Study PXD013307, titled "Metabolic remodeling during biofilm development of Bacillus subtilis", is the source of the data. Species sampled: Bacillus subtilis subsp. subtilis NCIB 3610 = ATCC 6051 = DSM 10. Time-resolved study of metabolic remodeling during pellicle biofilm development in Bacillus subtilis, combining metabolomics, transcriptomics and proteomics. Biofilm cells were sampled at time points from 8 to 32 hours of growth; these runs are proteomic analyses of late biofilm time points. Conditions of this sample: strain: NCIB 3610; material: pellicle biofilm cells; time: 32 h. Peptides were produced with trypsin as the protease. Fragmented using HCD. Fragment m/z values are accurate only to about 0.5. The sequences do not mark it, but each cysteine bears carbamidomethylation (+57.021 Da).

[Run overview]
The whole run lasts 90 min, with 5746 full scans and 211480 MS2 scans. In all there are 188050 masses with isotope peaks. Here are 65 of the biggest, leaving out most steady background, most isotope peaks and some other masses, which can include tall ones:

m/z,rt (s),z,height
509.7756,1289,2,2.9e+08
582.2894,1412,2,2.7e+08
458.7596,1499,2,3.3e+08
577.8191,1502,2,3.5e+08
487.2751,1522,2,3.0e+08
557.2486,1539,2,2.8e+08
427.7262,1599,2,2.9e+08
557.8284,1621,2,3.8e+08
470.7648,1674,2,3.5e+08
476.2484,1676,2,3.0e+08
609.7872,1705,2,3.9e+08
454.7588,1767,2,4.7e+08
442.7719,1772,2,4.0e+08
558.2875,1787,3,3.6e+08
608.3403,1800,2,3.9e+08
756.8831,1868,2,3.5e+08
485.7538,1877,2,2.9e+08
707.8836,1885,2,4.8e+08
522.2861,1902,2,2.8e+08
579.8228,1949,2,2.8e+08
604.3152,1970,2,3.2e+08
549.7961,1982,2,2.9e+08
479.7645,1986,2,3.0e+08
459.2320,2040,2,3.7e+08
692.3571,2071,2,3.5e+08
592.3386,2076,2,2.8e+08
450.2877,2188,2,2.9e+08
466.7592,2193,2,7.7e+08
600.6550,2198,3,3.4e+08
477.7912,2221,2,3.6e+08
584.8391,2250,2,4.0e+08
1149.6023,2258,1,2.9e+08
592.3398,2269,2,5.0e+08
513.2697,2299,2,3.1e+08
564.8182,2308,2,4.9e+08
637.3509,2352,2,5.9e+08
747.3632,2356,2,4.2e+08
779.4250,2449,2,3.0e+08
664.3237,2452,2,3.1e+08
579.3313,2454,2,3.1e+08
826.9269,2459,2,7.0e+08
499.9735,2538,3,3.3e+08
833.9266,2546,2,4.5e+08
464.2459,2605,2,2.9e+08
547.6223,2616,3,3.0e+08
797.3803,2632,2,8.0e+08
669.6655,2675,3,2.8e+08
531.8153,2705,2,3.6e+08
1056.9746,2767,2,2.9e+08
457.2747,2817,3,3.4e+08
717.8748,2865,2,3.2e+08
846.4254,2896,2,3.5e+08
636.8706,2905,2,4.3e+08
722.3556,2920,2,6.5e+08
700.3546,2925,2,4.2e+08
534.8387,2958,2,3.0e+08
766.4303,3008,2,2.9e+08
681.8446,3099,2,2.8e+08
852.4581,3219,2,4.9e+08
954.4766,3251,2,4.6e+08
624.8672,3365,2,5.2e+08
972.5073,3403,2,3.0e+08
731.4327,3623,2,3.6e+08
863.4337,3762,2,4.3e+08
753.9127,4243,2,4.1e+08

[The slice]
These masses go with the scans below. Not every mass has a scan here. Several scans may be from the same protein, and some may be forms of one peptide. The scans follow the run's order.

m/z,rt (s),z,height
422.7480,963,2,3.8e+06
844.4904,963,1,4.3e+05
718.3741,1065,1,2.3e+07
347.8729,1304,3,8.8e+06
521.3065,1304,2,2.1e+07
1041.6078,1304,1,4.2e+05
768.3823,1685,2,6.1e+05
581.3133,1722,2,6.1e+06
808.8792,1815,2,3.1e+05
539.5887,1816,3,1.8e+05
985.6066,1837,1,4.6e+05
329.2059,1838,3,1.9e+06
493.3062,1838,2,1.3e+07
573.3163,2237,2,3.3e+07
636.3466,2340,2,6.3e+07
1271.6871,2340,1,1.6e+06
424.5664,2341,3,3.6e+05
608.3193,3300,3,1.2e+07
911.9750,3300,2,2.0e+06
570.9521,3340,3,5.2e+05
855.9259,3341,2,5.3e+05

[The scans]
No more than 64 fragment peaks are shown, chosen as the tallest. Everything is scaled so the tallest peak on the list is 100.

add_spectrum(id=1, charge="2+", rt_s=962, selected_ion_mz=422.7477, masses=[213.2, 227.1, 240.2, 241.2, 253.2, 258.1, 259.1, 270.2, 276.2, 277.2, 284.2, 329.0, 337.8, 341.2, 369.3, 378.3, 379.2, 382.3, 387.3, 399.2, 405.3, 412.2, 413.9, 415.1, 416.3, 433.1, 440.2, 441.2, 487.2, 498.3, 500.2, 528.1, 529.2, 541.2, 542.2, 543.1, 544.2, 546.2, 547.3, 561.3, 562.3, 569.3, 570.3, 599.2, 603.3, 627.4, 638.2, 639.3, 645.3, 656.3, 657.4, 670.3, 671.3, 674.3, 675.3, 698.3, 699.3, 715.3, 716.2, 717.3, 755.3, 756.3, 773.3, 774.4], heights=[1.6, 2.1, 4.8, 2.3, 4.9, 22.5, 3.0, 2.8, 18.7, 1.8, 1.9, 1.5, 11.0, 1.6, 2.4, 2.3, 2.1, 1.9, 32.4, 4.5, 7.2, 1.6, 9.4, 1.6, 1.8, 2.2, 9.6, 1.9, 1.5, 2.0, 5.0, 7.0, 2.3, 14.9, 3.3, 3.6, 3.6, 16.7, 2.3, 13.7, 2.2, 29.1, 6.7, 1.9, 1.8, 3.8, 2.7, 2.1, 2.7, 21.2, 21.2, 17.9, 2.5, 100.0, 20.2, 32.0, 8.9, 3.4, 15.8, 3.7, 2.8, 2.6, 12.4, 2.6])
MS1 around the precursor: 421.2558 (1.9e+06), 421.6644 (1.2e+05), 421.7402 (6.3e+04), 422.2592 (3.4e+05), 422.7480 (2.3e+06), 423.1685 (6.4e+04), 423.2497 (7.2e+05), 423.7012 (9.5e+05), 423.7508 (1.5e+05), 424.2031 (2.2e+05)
Marked peaks: y3 at 405.3 | y4 at 561.3 | y5 at 674.3 | y5^2+ at 337.8 | y6 at 773.3 | y6^2+ at 387.3 | b4 at 440.2 | b5 at 569.3 | b6 at 698.3 | y2-H2O at 258.1 | y4-H2O at 543.1 | y5-H2O at 656.3 | y6-H2O at 755.3 | a6 at 670.3 | y2 or b5-H2O^2+ at 276.2 | prec-H2O^2+ at 413.9 | b4 isotope at 441.2 | y4 isotope at 562.3 | b5 isotope at 570.3 | y5 isotope at 675.3 | b6 isotope at 699.3 | y6 isotope at 774.4
Candidates:
1) AVLREEK	very strong, 99%
Source protein: Polyribonucleotide nucleotidyltransferase (pnp, P50849)

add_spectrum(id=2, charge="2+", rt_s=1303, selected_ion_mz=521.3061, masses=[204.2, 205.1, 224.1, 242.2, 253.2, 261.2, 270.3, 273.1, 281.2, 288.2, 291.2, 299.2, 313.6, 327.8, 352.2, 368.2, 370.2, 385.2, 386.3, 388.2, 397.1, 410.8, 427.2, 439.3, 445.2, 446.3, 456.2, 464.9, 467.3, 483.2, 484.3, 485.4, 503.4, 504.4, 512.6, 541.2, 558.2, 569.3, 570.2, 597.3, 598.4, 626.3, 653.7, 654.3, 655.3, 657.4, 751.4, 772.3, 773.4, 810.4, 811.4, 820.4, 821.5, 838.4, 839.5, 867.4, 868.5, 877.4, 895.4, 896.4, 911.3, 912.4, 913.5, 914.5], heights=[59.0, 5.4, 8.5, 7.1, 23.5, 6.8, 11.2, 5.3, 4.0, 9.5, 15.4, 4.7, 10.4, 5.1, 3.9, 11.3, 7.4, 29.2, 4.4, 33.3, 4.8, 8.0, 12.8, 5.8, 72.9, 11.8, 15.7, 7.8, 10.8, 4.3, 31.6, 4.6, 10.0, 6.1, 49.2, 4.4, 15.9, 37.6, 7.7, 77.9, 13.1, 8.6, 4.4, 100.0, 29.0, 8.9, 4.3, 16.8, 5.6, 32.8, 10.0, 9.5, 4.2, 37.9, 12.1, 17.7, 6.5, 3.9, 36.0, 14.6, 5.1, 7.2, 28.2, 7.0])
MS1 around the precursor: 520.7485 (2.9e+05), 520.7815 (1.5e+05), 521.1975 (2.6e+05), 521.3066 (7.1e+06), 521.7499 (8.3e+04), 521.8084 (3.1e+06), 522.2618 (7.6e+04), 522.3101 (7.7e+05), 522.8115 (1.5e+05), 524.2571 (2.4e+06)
Marked peaks: y2 at 204.2 | y3 at 291.2 | y4 at 388.2 | y5 at 445.2 | y6 at 558.2 | y7 at 657.4 | y8 at 772.3 | y9^2+ at 464.9 | b2 at 270.3 | b3 at 385.2 | b4 at 484.3 | b5 at 597.3 | b6 at 654.3 | b7 at 751.4 | b8 at 838.4 | b9 at 895.4 | y3-H2O at 273.1 | y4-H2O at 370.2 | y5-H2O at 427.2 | y6-NH3 at 541.2 | b2-NH3 at 253.2 | b3-NH3 at 368.2 | b4-NH3 at 467.3 | b8-H2O at 820.4 | b9-H2O at 877.4 | a2 at 242.2 | a4 at 456.2 | prec-H2O^2+ at 512.6 | b3 isotope at 386.3 | y5 isotope at 446.3 | b4 isotope at 485.4 | b5 isotope at 598.4 | b6 isotope at 655.3 | y8 isotope at 773.4 | b8 isotope at 839.5 | b9 isotope at 896.4
Candidates:
1) IRDVIGPSGK	very strong, 99%
Source protein: Polyribonucleotide nucleotidyltransferase (pnp, P50849)

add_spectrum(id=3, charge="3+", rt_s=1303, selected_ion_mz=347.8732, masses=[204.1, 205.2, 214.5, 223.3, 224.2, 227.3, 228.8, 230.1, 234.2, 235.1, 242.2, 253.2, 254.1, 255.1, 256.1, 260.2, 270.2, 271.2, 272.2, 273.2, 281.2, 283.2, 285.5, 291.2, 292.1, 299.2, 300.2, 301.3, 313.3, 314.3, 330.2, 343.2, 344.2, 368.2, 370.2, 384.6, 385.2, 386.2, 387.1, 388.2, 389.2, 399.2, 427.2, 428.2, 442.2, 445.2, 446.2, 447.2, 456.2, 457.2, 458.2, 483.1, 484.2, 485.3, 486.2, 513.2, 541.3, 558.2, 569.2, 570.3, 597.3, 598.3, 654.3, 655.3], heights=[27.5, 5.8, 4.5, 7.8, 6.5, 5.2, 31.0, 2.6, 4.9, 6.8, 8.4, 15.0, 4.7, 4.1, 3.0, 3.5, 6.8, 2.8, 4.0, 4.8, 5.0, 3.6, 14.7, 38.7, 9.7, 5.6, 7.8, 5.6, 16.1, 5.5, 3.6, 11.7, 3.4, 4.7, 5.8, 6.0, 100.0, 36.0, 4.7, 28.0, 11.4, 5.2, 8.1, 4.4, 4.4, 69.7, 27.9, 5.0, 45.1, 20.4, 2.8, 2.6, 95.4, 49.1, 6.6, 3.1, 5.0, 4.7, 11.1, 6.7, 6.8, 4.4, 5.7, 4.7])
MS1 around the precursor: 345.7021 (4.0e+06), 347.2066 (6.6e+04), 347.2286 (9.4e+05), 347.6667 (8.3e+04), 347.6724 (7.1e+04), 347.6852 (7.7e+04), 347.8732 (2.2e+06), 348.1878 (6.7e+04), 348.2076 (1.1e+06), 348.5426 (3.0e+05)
The same neutral mass as scan 2, in a different charge state and at about the same time. Recurring here: scan 2's b3, b4, b5, b6, y2, y3, y4 and y5.
Marked peaks: y2 at 204.1 | y3 at 291.2 | y4 at 388.2 | y5 at 445.2 | b2 at 270.2 | b3 at 385.2 | b4 at 484.2 | b5 at 597.3 | b6 at 654.3 | y4-H2O at 370.2 | y5-H2O at 427.2 | b2-NH3 at 253.2 | a2 at 242.2 | b3 isotope at 386.2 | y5 isotope at 446.2
Candidates:
1) IRDVIGPSGK	very strong, 99%
Source protein: Polyribonucleotide nucleotidyltransferase (pnp, P50849)

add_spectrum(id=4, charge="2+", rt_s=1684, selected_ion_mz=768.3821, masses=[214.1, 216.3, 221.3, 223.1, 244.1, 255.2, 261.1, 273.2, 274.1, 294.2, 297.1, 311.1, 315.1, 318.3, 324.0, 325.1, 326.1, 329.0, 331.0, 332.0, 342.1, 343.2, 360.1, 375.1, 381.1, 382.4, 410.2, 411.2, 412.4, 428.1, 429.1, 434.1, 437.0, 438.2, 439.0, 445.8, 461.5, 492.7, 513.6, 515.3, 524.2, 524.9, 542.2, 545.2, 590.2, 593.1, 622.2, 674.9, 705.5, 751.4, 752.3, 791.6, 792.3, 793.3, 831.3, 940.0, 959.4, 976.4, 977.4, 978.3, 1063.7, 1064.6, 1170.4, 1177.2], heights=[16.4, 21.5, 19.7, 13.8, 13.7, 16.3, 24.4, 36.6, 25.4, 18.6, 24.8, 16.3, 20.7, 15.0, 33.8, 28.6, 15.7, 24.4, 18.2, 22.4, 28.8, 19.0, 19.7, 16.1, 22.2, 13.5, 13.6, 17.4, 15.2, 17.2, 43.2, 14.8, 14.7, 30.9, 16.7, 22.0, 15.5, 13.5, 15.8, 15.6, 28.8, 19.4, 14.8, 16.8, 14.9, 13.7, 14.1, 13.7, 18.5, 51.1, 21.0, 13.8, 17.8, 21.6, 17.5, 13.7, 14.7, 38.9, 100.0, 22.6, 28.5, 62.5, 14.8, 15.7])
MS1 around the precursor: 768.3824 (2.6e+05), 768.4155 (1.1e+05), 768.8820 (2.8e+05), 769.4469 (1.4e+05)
Marked peaks: y8 at 792.3 | y10 at 976.4 | y11 at 1063.7 | b3 at 273.2 | b4 at 360.1 | y5-H2O at 515.3 | y10-NH3 at 959.4 | b6-H2O at 542.2 | a4 at 332.0 | b4-H2O or y3-NH3 at 342.1
Candidates:
1) GNTSLSPSGSDSSVIK	strong, 90%
Source protein: Uncharacterized protein YbdN (ybdN, O31436)

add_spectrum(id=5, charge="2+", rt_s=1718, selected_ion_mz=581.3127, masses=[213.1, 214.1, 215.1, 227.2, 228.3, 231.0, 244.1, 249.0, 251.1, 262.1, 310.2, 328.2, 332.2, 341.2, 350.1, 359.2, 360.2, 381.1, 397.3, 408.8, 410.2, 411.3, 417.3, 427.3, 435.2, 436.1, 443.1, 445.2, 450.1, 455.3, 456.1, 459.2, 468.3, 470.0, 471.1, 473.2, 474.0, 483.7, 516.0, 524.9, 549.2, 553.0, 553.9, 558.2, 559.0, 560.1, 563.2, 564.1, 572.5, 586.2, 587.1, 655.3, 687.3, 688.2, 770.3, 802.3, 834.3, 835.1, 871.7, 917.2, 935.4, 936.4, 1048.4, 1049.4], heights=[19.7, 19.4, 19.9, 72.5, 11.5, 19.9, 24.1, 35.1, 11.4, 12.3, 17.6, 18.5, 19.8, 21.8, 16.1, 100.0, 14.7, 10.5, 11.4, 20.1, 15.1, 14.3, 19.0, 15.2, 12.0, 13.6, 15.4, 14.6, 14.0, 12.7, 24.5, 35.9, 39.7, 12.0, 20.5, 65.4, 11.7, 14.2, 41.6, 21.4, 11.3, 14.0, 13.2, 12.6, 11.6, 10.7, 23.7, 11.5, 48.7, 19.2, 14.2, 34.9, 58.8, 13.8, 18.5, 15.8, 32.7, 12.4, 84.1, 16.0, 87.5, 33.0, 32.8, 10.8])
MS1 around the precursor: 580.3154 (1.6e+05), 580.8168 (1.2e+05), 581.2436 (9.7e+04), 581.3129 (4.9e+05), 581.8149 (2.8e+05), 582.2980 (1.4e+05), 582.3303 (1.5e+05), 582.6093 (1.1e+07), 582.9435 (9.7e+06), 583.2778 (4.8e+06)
Marked peaks: y2 at 262.1 | y3 at 359.2 | y4 at 473.2 | y5 at 586.2 | y6 at 687.3 | y7 at 834.3 | y8 at 935.4 | y8^2+ at 468.3 | y9 at 1048.4 | y9^2+ at 524.9 | b2 at 227.2 | b3 at 328.2 | y2-H2O at 244.1 | y3-H2O at 341.2 | y4-NH3 at 456.1 | b3-H2O at 310.2 | b5-H2O at 558.2 | prec-H2O^2+ at 572.5 | y3 isotope at 360.2 | y4 isotope at 474.0 | y6 isotope at 688.2 | y7 isotope at 835.1 | y8 isotope at 936.4 | y9 isotope at 1049.4
Candidates:
1) ILTM[Oxidation]TINPDK	very strong, 99%
Source protein: Polyribonucleotide nucleotidyltransferase (pnp, P50849)

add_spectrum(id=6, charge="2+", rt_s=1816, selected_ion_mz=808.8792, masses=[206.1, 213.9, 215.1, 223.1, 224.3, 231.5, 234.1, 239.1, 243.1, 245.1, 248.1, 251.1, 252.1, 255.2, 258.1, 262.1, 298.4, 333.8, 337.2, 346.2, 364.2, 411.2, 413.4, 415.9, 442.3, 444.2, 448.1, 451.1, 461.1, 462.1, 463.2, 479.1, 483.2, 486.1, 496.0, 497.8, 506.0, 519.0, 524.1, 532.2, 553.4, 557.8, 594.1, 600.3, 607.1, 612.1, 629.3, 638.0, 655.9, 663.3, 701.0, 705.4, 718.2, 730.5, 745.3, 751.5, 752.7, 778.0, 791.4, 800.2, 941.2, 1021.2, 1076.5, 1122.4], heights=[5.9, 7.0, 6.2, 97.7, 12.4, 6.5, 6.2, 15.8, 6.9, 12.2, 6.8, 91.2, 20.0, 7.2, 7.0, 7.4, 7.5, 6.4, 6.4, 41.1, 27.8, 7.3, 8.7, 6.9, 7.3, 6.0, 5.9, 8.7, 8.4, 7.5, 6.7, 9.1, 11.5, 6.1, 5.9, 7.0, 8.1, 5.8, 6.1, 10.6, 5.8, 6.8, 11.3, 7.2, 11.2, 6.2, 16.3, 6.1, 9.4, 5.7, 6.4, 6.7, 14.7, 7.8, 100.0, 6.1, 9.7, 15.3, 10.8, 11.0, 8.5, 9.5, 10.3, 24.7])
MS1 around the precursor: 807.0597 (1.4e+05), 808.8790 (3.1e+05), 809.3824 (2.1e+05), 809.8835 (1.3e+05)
Marked peaks: y2 at 262.1 | y3 at 448.1 | y8 at 1021.2 | y9 at 1122.4 | b2 at 251.1 | b3 at 364.2 | y2-NH3 at 245.1 | b3-H2O at 346.2 | a2 at 223.1
Candidates:
1) HLIMTSENNEWSR	very strong, 99%
Source protein: Uncharacterized protein YbdN (ybdN, O31436)

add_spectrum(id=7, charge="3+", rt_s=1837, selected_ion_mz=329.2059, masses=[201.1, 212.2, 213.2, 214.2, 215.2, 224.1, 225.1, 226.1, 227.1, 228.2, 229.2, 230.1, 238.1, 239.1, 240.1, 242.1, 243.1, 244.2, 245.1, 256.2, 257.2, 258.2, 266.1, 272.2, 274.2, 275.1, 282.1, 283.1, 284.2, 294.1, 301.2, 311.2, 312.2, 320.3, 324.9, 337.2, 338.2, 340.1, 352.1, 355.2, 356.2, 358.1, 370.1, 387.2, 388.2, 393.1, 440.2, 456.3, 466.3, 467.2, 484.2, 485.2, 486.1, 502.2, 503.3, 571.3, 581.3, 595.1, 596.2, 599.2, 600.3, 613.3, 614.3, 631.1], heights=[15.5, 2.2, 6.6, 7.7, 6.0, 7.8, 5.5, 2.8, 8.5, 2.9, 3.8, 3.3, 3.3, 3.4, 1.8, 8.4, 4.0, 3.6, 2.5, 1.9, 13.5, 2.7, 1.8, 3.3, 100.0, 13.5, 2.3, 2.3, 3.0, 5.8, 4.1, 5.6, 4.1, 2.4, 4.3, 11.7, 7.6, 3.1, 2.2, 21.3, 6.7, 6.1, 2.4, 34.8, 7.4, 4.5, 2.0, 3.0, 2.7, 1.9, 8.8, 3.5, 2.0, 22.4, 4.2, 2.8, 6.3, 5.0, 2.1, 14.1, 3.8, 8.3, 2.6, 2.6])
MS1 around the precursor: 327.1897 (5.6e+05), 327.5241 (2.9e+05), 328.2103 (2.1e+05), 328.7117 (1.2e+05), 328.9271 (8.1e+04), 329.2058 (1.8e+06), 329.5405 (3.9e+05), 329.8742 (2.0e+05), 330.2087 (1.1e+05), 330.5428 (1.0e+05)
Marked peaks: y2 at 274.2 | y3 at 387.2 | y4 at 502.2 | b2 at 242.1 | b3 at 355.2 | b5 at 599.2 | y2-NH3 at 257.2 | y5-H2O at 613.3 | b2-H2O at 224.1 | b3-H2O at 337.2 | a2 at 214.2 | b4 or y4-H2O at 484.2 | b3 isotope at 356.2 | y3 isotope at 388.2 | y4 isotope at 503.3 | b5 isotope at 600.3 | y5-H2O isotope at 614.3
Candidates:
1) KIIEDLVR	very strong, 98%
Source protein: Polyribonucleotide nucleotidyltransferase (pnp, P50849)

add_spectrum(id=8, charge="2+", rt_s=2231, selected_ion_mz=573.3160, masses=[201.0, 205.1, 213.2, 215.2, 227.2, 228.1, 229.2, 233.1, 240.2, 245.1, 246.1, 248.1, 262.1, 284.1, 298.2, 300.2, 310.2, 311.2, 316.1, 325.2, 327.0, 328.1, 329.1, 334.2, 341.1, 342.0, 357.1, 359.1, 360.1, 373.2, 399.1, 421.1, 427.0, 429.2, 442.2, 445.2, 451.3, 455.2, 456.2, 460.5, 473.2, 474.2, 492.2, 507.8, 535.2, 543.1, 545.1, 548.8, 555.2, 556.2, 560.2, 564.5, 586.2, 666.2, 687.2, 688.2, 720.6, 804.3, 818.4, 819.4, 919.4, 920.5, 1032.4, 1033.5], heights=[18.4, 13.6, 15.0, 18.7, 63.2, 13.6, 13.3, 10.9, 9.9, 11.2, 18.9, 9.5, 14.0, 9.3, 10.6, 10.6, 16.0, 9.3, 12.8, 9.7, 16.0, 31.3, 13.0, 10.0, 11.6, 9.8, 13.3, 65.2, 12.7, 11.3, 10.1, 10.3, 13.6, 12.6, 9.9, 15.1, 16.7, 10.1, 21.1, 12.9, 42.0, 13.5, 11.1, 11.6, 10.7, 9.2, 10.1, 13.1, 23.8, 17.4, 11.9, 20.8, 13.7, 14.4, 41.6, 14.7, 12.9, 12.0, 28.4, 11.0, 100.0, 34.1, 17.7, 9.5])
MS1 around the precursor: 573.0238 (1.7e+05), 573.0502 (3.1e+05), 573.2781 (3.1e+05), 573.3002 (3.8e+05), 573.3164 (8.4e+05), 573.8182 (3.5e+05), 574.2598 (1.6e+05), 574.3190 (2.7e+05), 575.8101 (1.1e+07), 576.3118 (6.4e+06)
Against scan 5, the neutral mass is about 15.99 Da lighter. Recurring here: scan 5's b2, b3, y2, y3, y4, y5 and y6. Shifted by that mass: that scan's y7 to 818.4, y8 to 919.4, y9 to 1032.4.
Marked peaks: y2 at 262.1 | y3 at 359.1 | y4 at 473.2 | y5 at 586.2 | y6 at 687.2 | y7 at 818.4 | y8 at 919.4 | y9 at 1032.4 | b2 at 227.2 | b3 at 328.1 | b5 at 560.2 | y3-H2O at 341.1 | y4-H2O at 455.2 | b3-H2O at 310.2 | a3 at 300.2 | prec-H2O^2+ at 564.5 | y3 isotope at 360.1 | y4 isotope at 474.2 | y6 isotope at 688.2 | y7 isotope at 819.4 | y8 isotope at 920.5 | y9 isotope at 1033.5
Candidates:
1) ILTMTINPDK	very strong, 99%
Source protein: Polyribonucleotide nucleotidyltransferase (pnp, P50849)

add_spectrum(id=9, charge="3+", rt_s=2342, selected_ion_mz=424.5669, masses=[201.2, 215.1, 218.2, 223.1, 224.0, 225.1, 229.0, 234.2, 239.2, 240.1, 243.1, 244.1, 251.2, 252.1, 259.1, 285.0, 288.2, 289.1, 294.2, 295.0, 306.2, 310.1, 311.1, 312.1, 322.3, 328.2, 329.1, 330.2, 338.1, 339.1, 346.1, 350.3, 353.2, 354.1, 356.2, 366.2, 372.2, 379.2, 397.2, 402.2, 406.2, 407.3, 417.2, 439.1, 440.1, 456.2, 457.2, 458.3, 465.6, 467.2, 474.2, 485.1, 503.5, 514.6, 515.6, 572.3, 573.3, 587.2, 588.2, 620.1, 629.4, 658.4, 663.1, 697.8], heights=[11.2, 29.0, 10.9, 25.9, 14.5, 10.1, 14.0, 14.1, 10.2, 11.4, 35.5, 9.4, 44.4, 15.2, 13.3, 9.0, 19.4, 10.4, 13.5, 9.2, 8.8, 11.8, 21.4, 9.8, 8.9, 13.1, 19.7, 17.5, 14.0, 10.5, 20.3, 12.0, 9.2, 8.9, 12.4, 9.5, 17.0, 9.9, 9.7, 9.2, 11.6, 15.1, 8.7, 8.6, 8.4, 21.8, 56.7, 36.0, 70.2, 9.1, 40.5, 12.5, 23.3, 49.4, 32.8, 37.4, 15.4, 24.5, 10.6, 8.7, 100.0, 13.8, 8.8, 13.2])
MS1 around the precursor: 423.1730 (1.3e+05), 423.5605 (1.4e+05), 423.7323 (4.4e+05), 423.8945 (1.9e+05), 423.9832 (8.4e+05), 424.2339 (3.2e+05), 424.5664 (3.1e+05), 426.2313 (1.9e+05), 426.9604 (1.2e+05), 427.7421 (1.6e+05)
Marked peaks: y2 at 218.2 | y3 at 346.1 | y4 at 474.2 | y5 at 587.2 | y5^2+ at 294.2 | y6 at 658.4 | y10^2+ at 572.3 | b2 at 243.1 | b3 at 356.2 | b4 at 485.1 | b4-H2O at 467.2 | a2 at 215.1 | a3 or y3-H2O at 328.2 | y5 isotope at 588.2
Candidates:
1) EILEEALQQAK	very strong, 99%
Source protein: Polyribonucleotide nucleotidyltransferase (pnp, P50849)

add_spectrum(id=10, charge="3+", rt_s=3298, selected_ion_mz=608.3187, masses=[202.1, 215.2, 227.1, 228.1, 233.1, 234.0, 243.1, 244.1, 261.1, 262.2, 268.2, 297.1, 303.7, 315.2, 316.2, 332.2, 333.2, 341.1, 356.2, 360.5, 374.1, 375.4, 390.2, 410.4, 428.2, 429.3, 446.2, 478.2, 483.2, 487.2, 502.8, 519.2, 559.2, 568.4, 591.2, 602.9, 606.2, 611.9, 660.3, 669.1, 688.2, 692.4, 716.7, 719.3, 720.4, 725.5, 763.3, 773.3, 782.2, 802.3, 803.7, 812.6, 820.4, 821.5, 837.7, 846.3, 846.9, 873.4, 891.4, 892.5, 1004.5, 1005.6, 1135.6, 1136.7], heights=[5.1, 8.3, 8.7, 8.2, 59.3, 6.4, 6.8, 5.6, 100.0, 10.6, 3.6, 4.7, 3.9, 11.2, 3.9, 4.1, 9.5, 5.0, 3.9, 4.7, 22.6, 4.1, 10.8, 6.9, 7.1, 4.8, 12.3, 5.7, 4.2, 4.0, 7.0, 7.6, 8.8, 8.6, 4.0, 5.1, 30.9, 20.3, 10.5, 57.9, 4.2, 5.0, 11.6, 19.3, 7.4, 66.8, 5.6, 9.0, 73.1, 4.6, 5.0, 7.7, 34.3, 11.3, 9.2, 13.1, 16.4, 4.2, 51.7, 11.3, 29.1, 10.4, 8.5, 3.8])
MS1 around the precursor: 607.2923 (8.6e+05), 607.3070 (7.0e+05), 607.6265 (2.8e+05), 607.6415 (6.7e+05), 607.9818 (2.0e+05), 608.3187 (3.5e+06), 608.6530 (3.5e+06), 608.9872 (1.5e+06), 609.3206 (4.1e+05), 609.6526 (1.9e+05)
Marked peaks: y3 at 390.2 | y4 at 519.2 | y5 at 606.2 | y5^2+ at 303.7 | y6 at 719.3 | y7 at 820.4 | y8 at 891.4 | y8^2+ at 446.2 | y9 at 1004.5 | y9^2+ at 502.8 | y10 at 1135.6 | y10^2+ at 568.4 | y11^2+ at 611.9 | y12^2+ at 669.1 | y13^2+ at 725.5 | y14^2+ at 782.2 | y15^2+ at 846.9 | b2 at 261.1 | b3 at 374.1 | b4 at 487.2 | b6 at 688.2 | y8-H2O at 873.4 | b2-H2O at 243.1 | b3-H2O at 356.2 | a2 at 233.1 | y6 isotope at 720.4 | y7 isotope at 821.5 | y8 isotope at 892.5 | y9 isotope at 1005.6 | y10 isotope at 1136.7
Candidates:
1) MEILNSMLATLSESRK	very strong, 99%
Source protein: Polyribonucleotide nucleotidyltransferase (pnp, P50849)

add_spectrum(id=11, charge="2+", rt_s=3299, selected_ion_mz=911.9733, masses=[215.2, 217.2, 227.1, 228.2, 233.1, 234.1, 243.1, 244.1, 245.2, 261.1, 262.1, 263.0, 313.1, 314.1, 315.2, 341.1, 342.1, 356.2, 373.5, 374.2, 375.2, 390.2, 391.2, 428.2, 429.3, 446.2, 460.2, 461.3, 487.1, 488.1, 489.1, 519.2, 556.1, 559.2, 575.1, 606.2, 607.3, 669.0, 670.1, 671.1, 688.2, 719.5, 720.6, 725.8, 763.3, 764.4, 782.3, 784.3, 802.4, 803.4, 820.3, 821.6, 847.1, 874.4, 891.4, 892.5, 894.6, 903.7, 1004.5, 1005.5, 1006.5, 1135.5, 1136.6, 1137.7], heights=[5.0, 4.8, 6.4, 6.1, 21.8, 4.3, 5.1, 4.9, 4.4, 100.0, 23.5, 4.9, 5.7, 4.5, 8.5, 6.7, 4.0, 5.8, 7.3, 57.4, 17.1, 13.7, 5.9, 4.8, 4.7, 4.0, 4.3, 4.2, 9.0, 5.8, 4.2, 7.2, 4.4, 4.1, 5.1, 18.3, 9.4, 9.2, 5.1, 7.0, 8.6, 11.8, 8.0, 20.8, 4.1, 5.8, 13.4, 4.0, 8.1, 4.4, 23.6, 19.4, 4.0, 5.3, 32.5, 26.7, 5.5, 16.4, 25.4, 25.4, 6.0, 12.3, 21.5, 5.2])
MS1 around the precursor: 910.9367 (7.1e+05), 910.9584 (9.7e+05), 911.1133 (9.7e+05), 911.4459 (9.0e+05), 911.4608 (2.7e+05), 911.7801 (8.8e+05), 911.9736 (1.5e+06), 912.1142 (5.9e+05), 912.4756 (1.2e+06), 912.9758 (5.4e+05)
Same neutral mass as scan 10, in a different charge state and at about the same time. Shared peaks include scan 10's y7, y8, y8^2+, y9, y10, y12^2+, y13^2+ and y14^2+.
Marked peaks: y3 at 390.2 | y4 at 519.2 | y5 at 606.2 | y6 at 719.5 | y7 at 820.3 | y8 at 891.4 | y8^2+ at 446.2 | y9 at 1004.5 | y10 at 1135.5 | y12^2+ at 669.0 | y13^2+ at 725.8 | y14^2+ at 782.3 | b2 at 261.1 | b3 at 374.2 | b4 at 487.1 | b6 at 688.2 | y8-NH3 at 874.4 | b2-H2O at 243.1 | b3-H2O at 356.2 | a2 at 233.1 | b7-NH3 or y7-H2O at 802.4 | prec-NH3^2+ at 903.7 | b3 isotope at 375.2 | y5 isotope at 607.3
Candidates:
1) MEILNSMLATLSESRK	very strong, 99%
Source protein: Polyribonucleotide nucleotidyltransferase (pnp, P50849)

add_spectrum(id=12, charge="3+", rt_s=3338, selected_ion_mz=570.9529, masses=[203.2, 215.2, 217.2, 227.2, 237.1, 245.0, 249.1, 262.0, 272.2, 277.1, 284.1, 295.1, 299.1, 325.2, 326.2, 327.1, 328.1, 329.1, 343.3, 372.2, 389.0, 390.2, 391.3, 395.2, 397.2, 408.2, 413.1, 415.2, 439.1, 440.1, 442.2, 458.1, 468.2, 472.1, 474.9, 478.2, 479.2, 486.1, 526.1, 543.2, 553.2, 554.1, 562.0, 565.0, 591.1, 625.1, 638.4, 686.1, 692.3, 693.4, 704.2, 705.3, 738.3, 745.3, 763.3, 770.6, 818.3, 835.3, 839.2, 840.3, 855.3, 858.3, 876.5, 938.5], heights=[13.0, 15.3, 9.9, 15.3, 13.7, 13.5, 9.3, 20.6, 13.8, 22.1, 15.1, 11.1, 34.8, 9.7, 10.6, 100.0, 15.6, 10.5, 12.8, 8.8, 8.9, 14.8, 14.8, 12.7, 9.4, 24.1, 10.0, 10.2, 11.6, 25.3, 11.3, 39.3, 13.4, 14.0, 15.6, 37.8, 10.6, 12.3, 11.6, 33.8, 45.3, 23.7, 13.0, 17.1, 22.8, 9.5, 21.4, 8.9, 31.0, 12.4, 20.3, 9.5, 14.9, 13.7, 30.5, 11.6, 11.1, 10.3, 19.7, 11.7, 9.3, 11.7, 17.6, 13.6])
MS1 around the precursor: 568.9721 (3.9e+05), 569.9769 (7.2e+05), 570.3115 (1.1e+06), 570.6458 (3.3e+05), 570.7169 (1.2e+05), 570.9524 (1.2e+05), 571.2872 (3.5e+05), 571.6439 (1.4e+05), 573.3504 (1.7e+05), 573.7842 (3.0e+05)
Marked peaks: y2 at 262.0 | y3 at 391.3 | y4 at 478.2 | y5 at 591.1 | y6 at 692.3 | y7 at 763.3 | y8 at 876.5 | b2 at 277.1 | b3 at 390.2 | b6 at 704.2 | b7 at 835.3 | b8^2+ at 474.9 | b3-H2O at 372.2 | a2 at 249.1 | y4 isotope at 479.2 | y6 isotope at 693.4 | b6 isotope at 705.3
Candidates:
1) M[Oxidation]EILNSMLATLSESR	very strong, 99%
Source protein: Polyribonucleotide nucleotidyltransferase (pnp, P50849)

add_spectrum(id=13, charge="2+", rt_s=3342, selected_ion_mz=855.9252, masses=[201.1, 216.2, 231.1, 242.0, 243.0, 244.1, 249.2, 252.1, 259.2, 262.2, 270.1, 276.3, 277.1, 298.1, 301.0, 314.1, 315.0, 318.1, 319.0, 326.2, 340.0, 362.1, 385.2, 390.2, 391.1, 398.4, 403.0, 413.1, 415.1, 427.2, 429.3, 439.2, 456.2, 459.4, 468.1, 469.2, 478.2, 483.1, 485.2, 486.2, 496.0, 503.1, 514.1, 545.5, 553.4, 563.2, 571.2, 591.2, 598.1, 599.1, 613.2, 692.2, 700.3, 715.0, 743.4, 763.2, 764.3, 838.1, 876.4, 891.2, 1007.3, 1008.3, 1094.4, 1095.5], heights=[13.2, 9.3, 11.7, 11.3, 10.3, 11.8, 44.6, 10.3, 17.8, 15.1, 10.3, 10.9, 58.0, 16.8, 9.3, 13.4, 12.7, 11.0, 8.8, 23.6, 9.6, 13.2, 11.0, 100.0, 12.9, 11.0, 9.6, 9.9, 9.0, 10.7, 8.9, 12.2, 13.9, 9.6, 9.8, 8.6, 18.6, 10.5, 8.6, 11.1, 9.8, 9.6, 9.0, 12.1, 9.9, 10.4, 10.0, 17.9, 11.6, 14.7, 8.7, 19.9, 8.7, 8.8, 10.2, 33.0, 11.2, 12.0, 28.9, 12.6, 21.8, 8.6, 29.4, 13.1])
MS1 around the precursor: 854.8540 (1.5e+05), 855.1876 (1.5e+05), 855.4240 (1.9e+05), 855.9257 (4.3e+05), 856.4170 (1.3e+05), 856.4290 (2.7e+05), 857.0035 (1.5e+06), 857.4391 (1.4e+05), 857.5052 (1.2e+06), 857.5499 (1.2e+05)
The same neutral mass as scan 12, in a different charge state and at about the same time. The peaks in common include scan 12's b2, b3, y2, y4, y5, y6, y7 and y8.
Marked peaks: y2 at 262.2 | y4 at 478.2 | y5 at 591.2 | y6 at 692.2 | y7 at 763.2 | y8 at 876.4 | y9 at 1007.3 | y10 at 1094.4 | b2 at 277.1 | b3 at 390.2 | b4 at 503.1 | y2-H2O at 244.1 | b4-H2O at 485.2 | a2 at 249.2 | a3 at 362.1 | y7 isotope at 764.3 | y9 isotope at 1008.3 | y10 isotope at 1095.5
Candidates:
1) M[Oxidation]EILNSMLATLSESR	very strong, 99%
Source protein: Polyribonucleotide nucleotidyltransferase (pnp, P50849)

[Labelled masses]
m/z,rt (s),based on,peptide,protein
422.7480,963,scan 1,AVLREEK,pnp
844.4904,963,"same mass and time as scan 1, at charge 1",AVLREEK,pnp
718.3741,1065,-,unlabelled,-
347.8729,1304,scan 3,IRDVIGPSGK,pnp
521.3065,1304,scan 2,IRDVIGPSGK,pnp
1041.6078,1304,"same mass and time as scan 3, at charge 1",IRDVIGPSGK,pnp
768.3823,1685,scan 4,GNTSLSPSGSDSSVIK,ybdN
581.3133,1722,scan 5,ILTM[Oxidation]TINPDK,pnp
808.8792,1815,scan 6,HLIMTSENNEWSR,ybdN
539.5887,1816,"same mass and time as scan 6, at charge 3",HLIMTSENNEWSR,ybdN
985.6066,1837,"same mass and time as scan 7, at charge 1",KIIEDLVR,pnp
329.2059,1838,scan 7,KIIEDLVR,pnp
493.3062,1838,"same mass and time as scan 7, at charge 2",KIIEDLVR,pnp
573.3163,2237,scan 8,ILTMTINPDK,pnp
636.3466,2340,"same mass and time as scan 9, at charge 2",EILEEALQQAK,pnp
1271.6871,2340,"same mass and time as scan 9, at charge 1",EILEEALQQAK,pnp
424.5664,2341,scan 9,EILEEALQQAK,pnp
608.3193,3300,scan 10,MEILNSMLATLSESRK,pnp
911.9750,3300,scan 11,MEILNSMLATLSESRK,pnp
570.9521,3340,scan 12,M[Oxidation]EILNSMLATLSESR,pnp
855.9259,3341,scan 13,M[Oxidation]EILNSMLATLSESR,pnp

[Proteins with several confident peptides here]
- Scans 1, 2, 3, 5, 7, 8, 9, 10, 11, 12 and 13: 7 peptides of Polyribonucleotide nucleotidyltransferase (pnp, P50849). These scans cover residues 518-528, 532-547, 556-575, 611-618 and 692-698 of its 705 residues.
- Scans 4 and 6: 2 peptides of Uncharacterized protein YbdN (ybdN, O31436). These scans cover residues 169-184 and 217-229 of its 285 residues.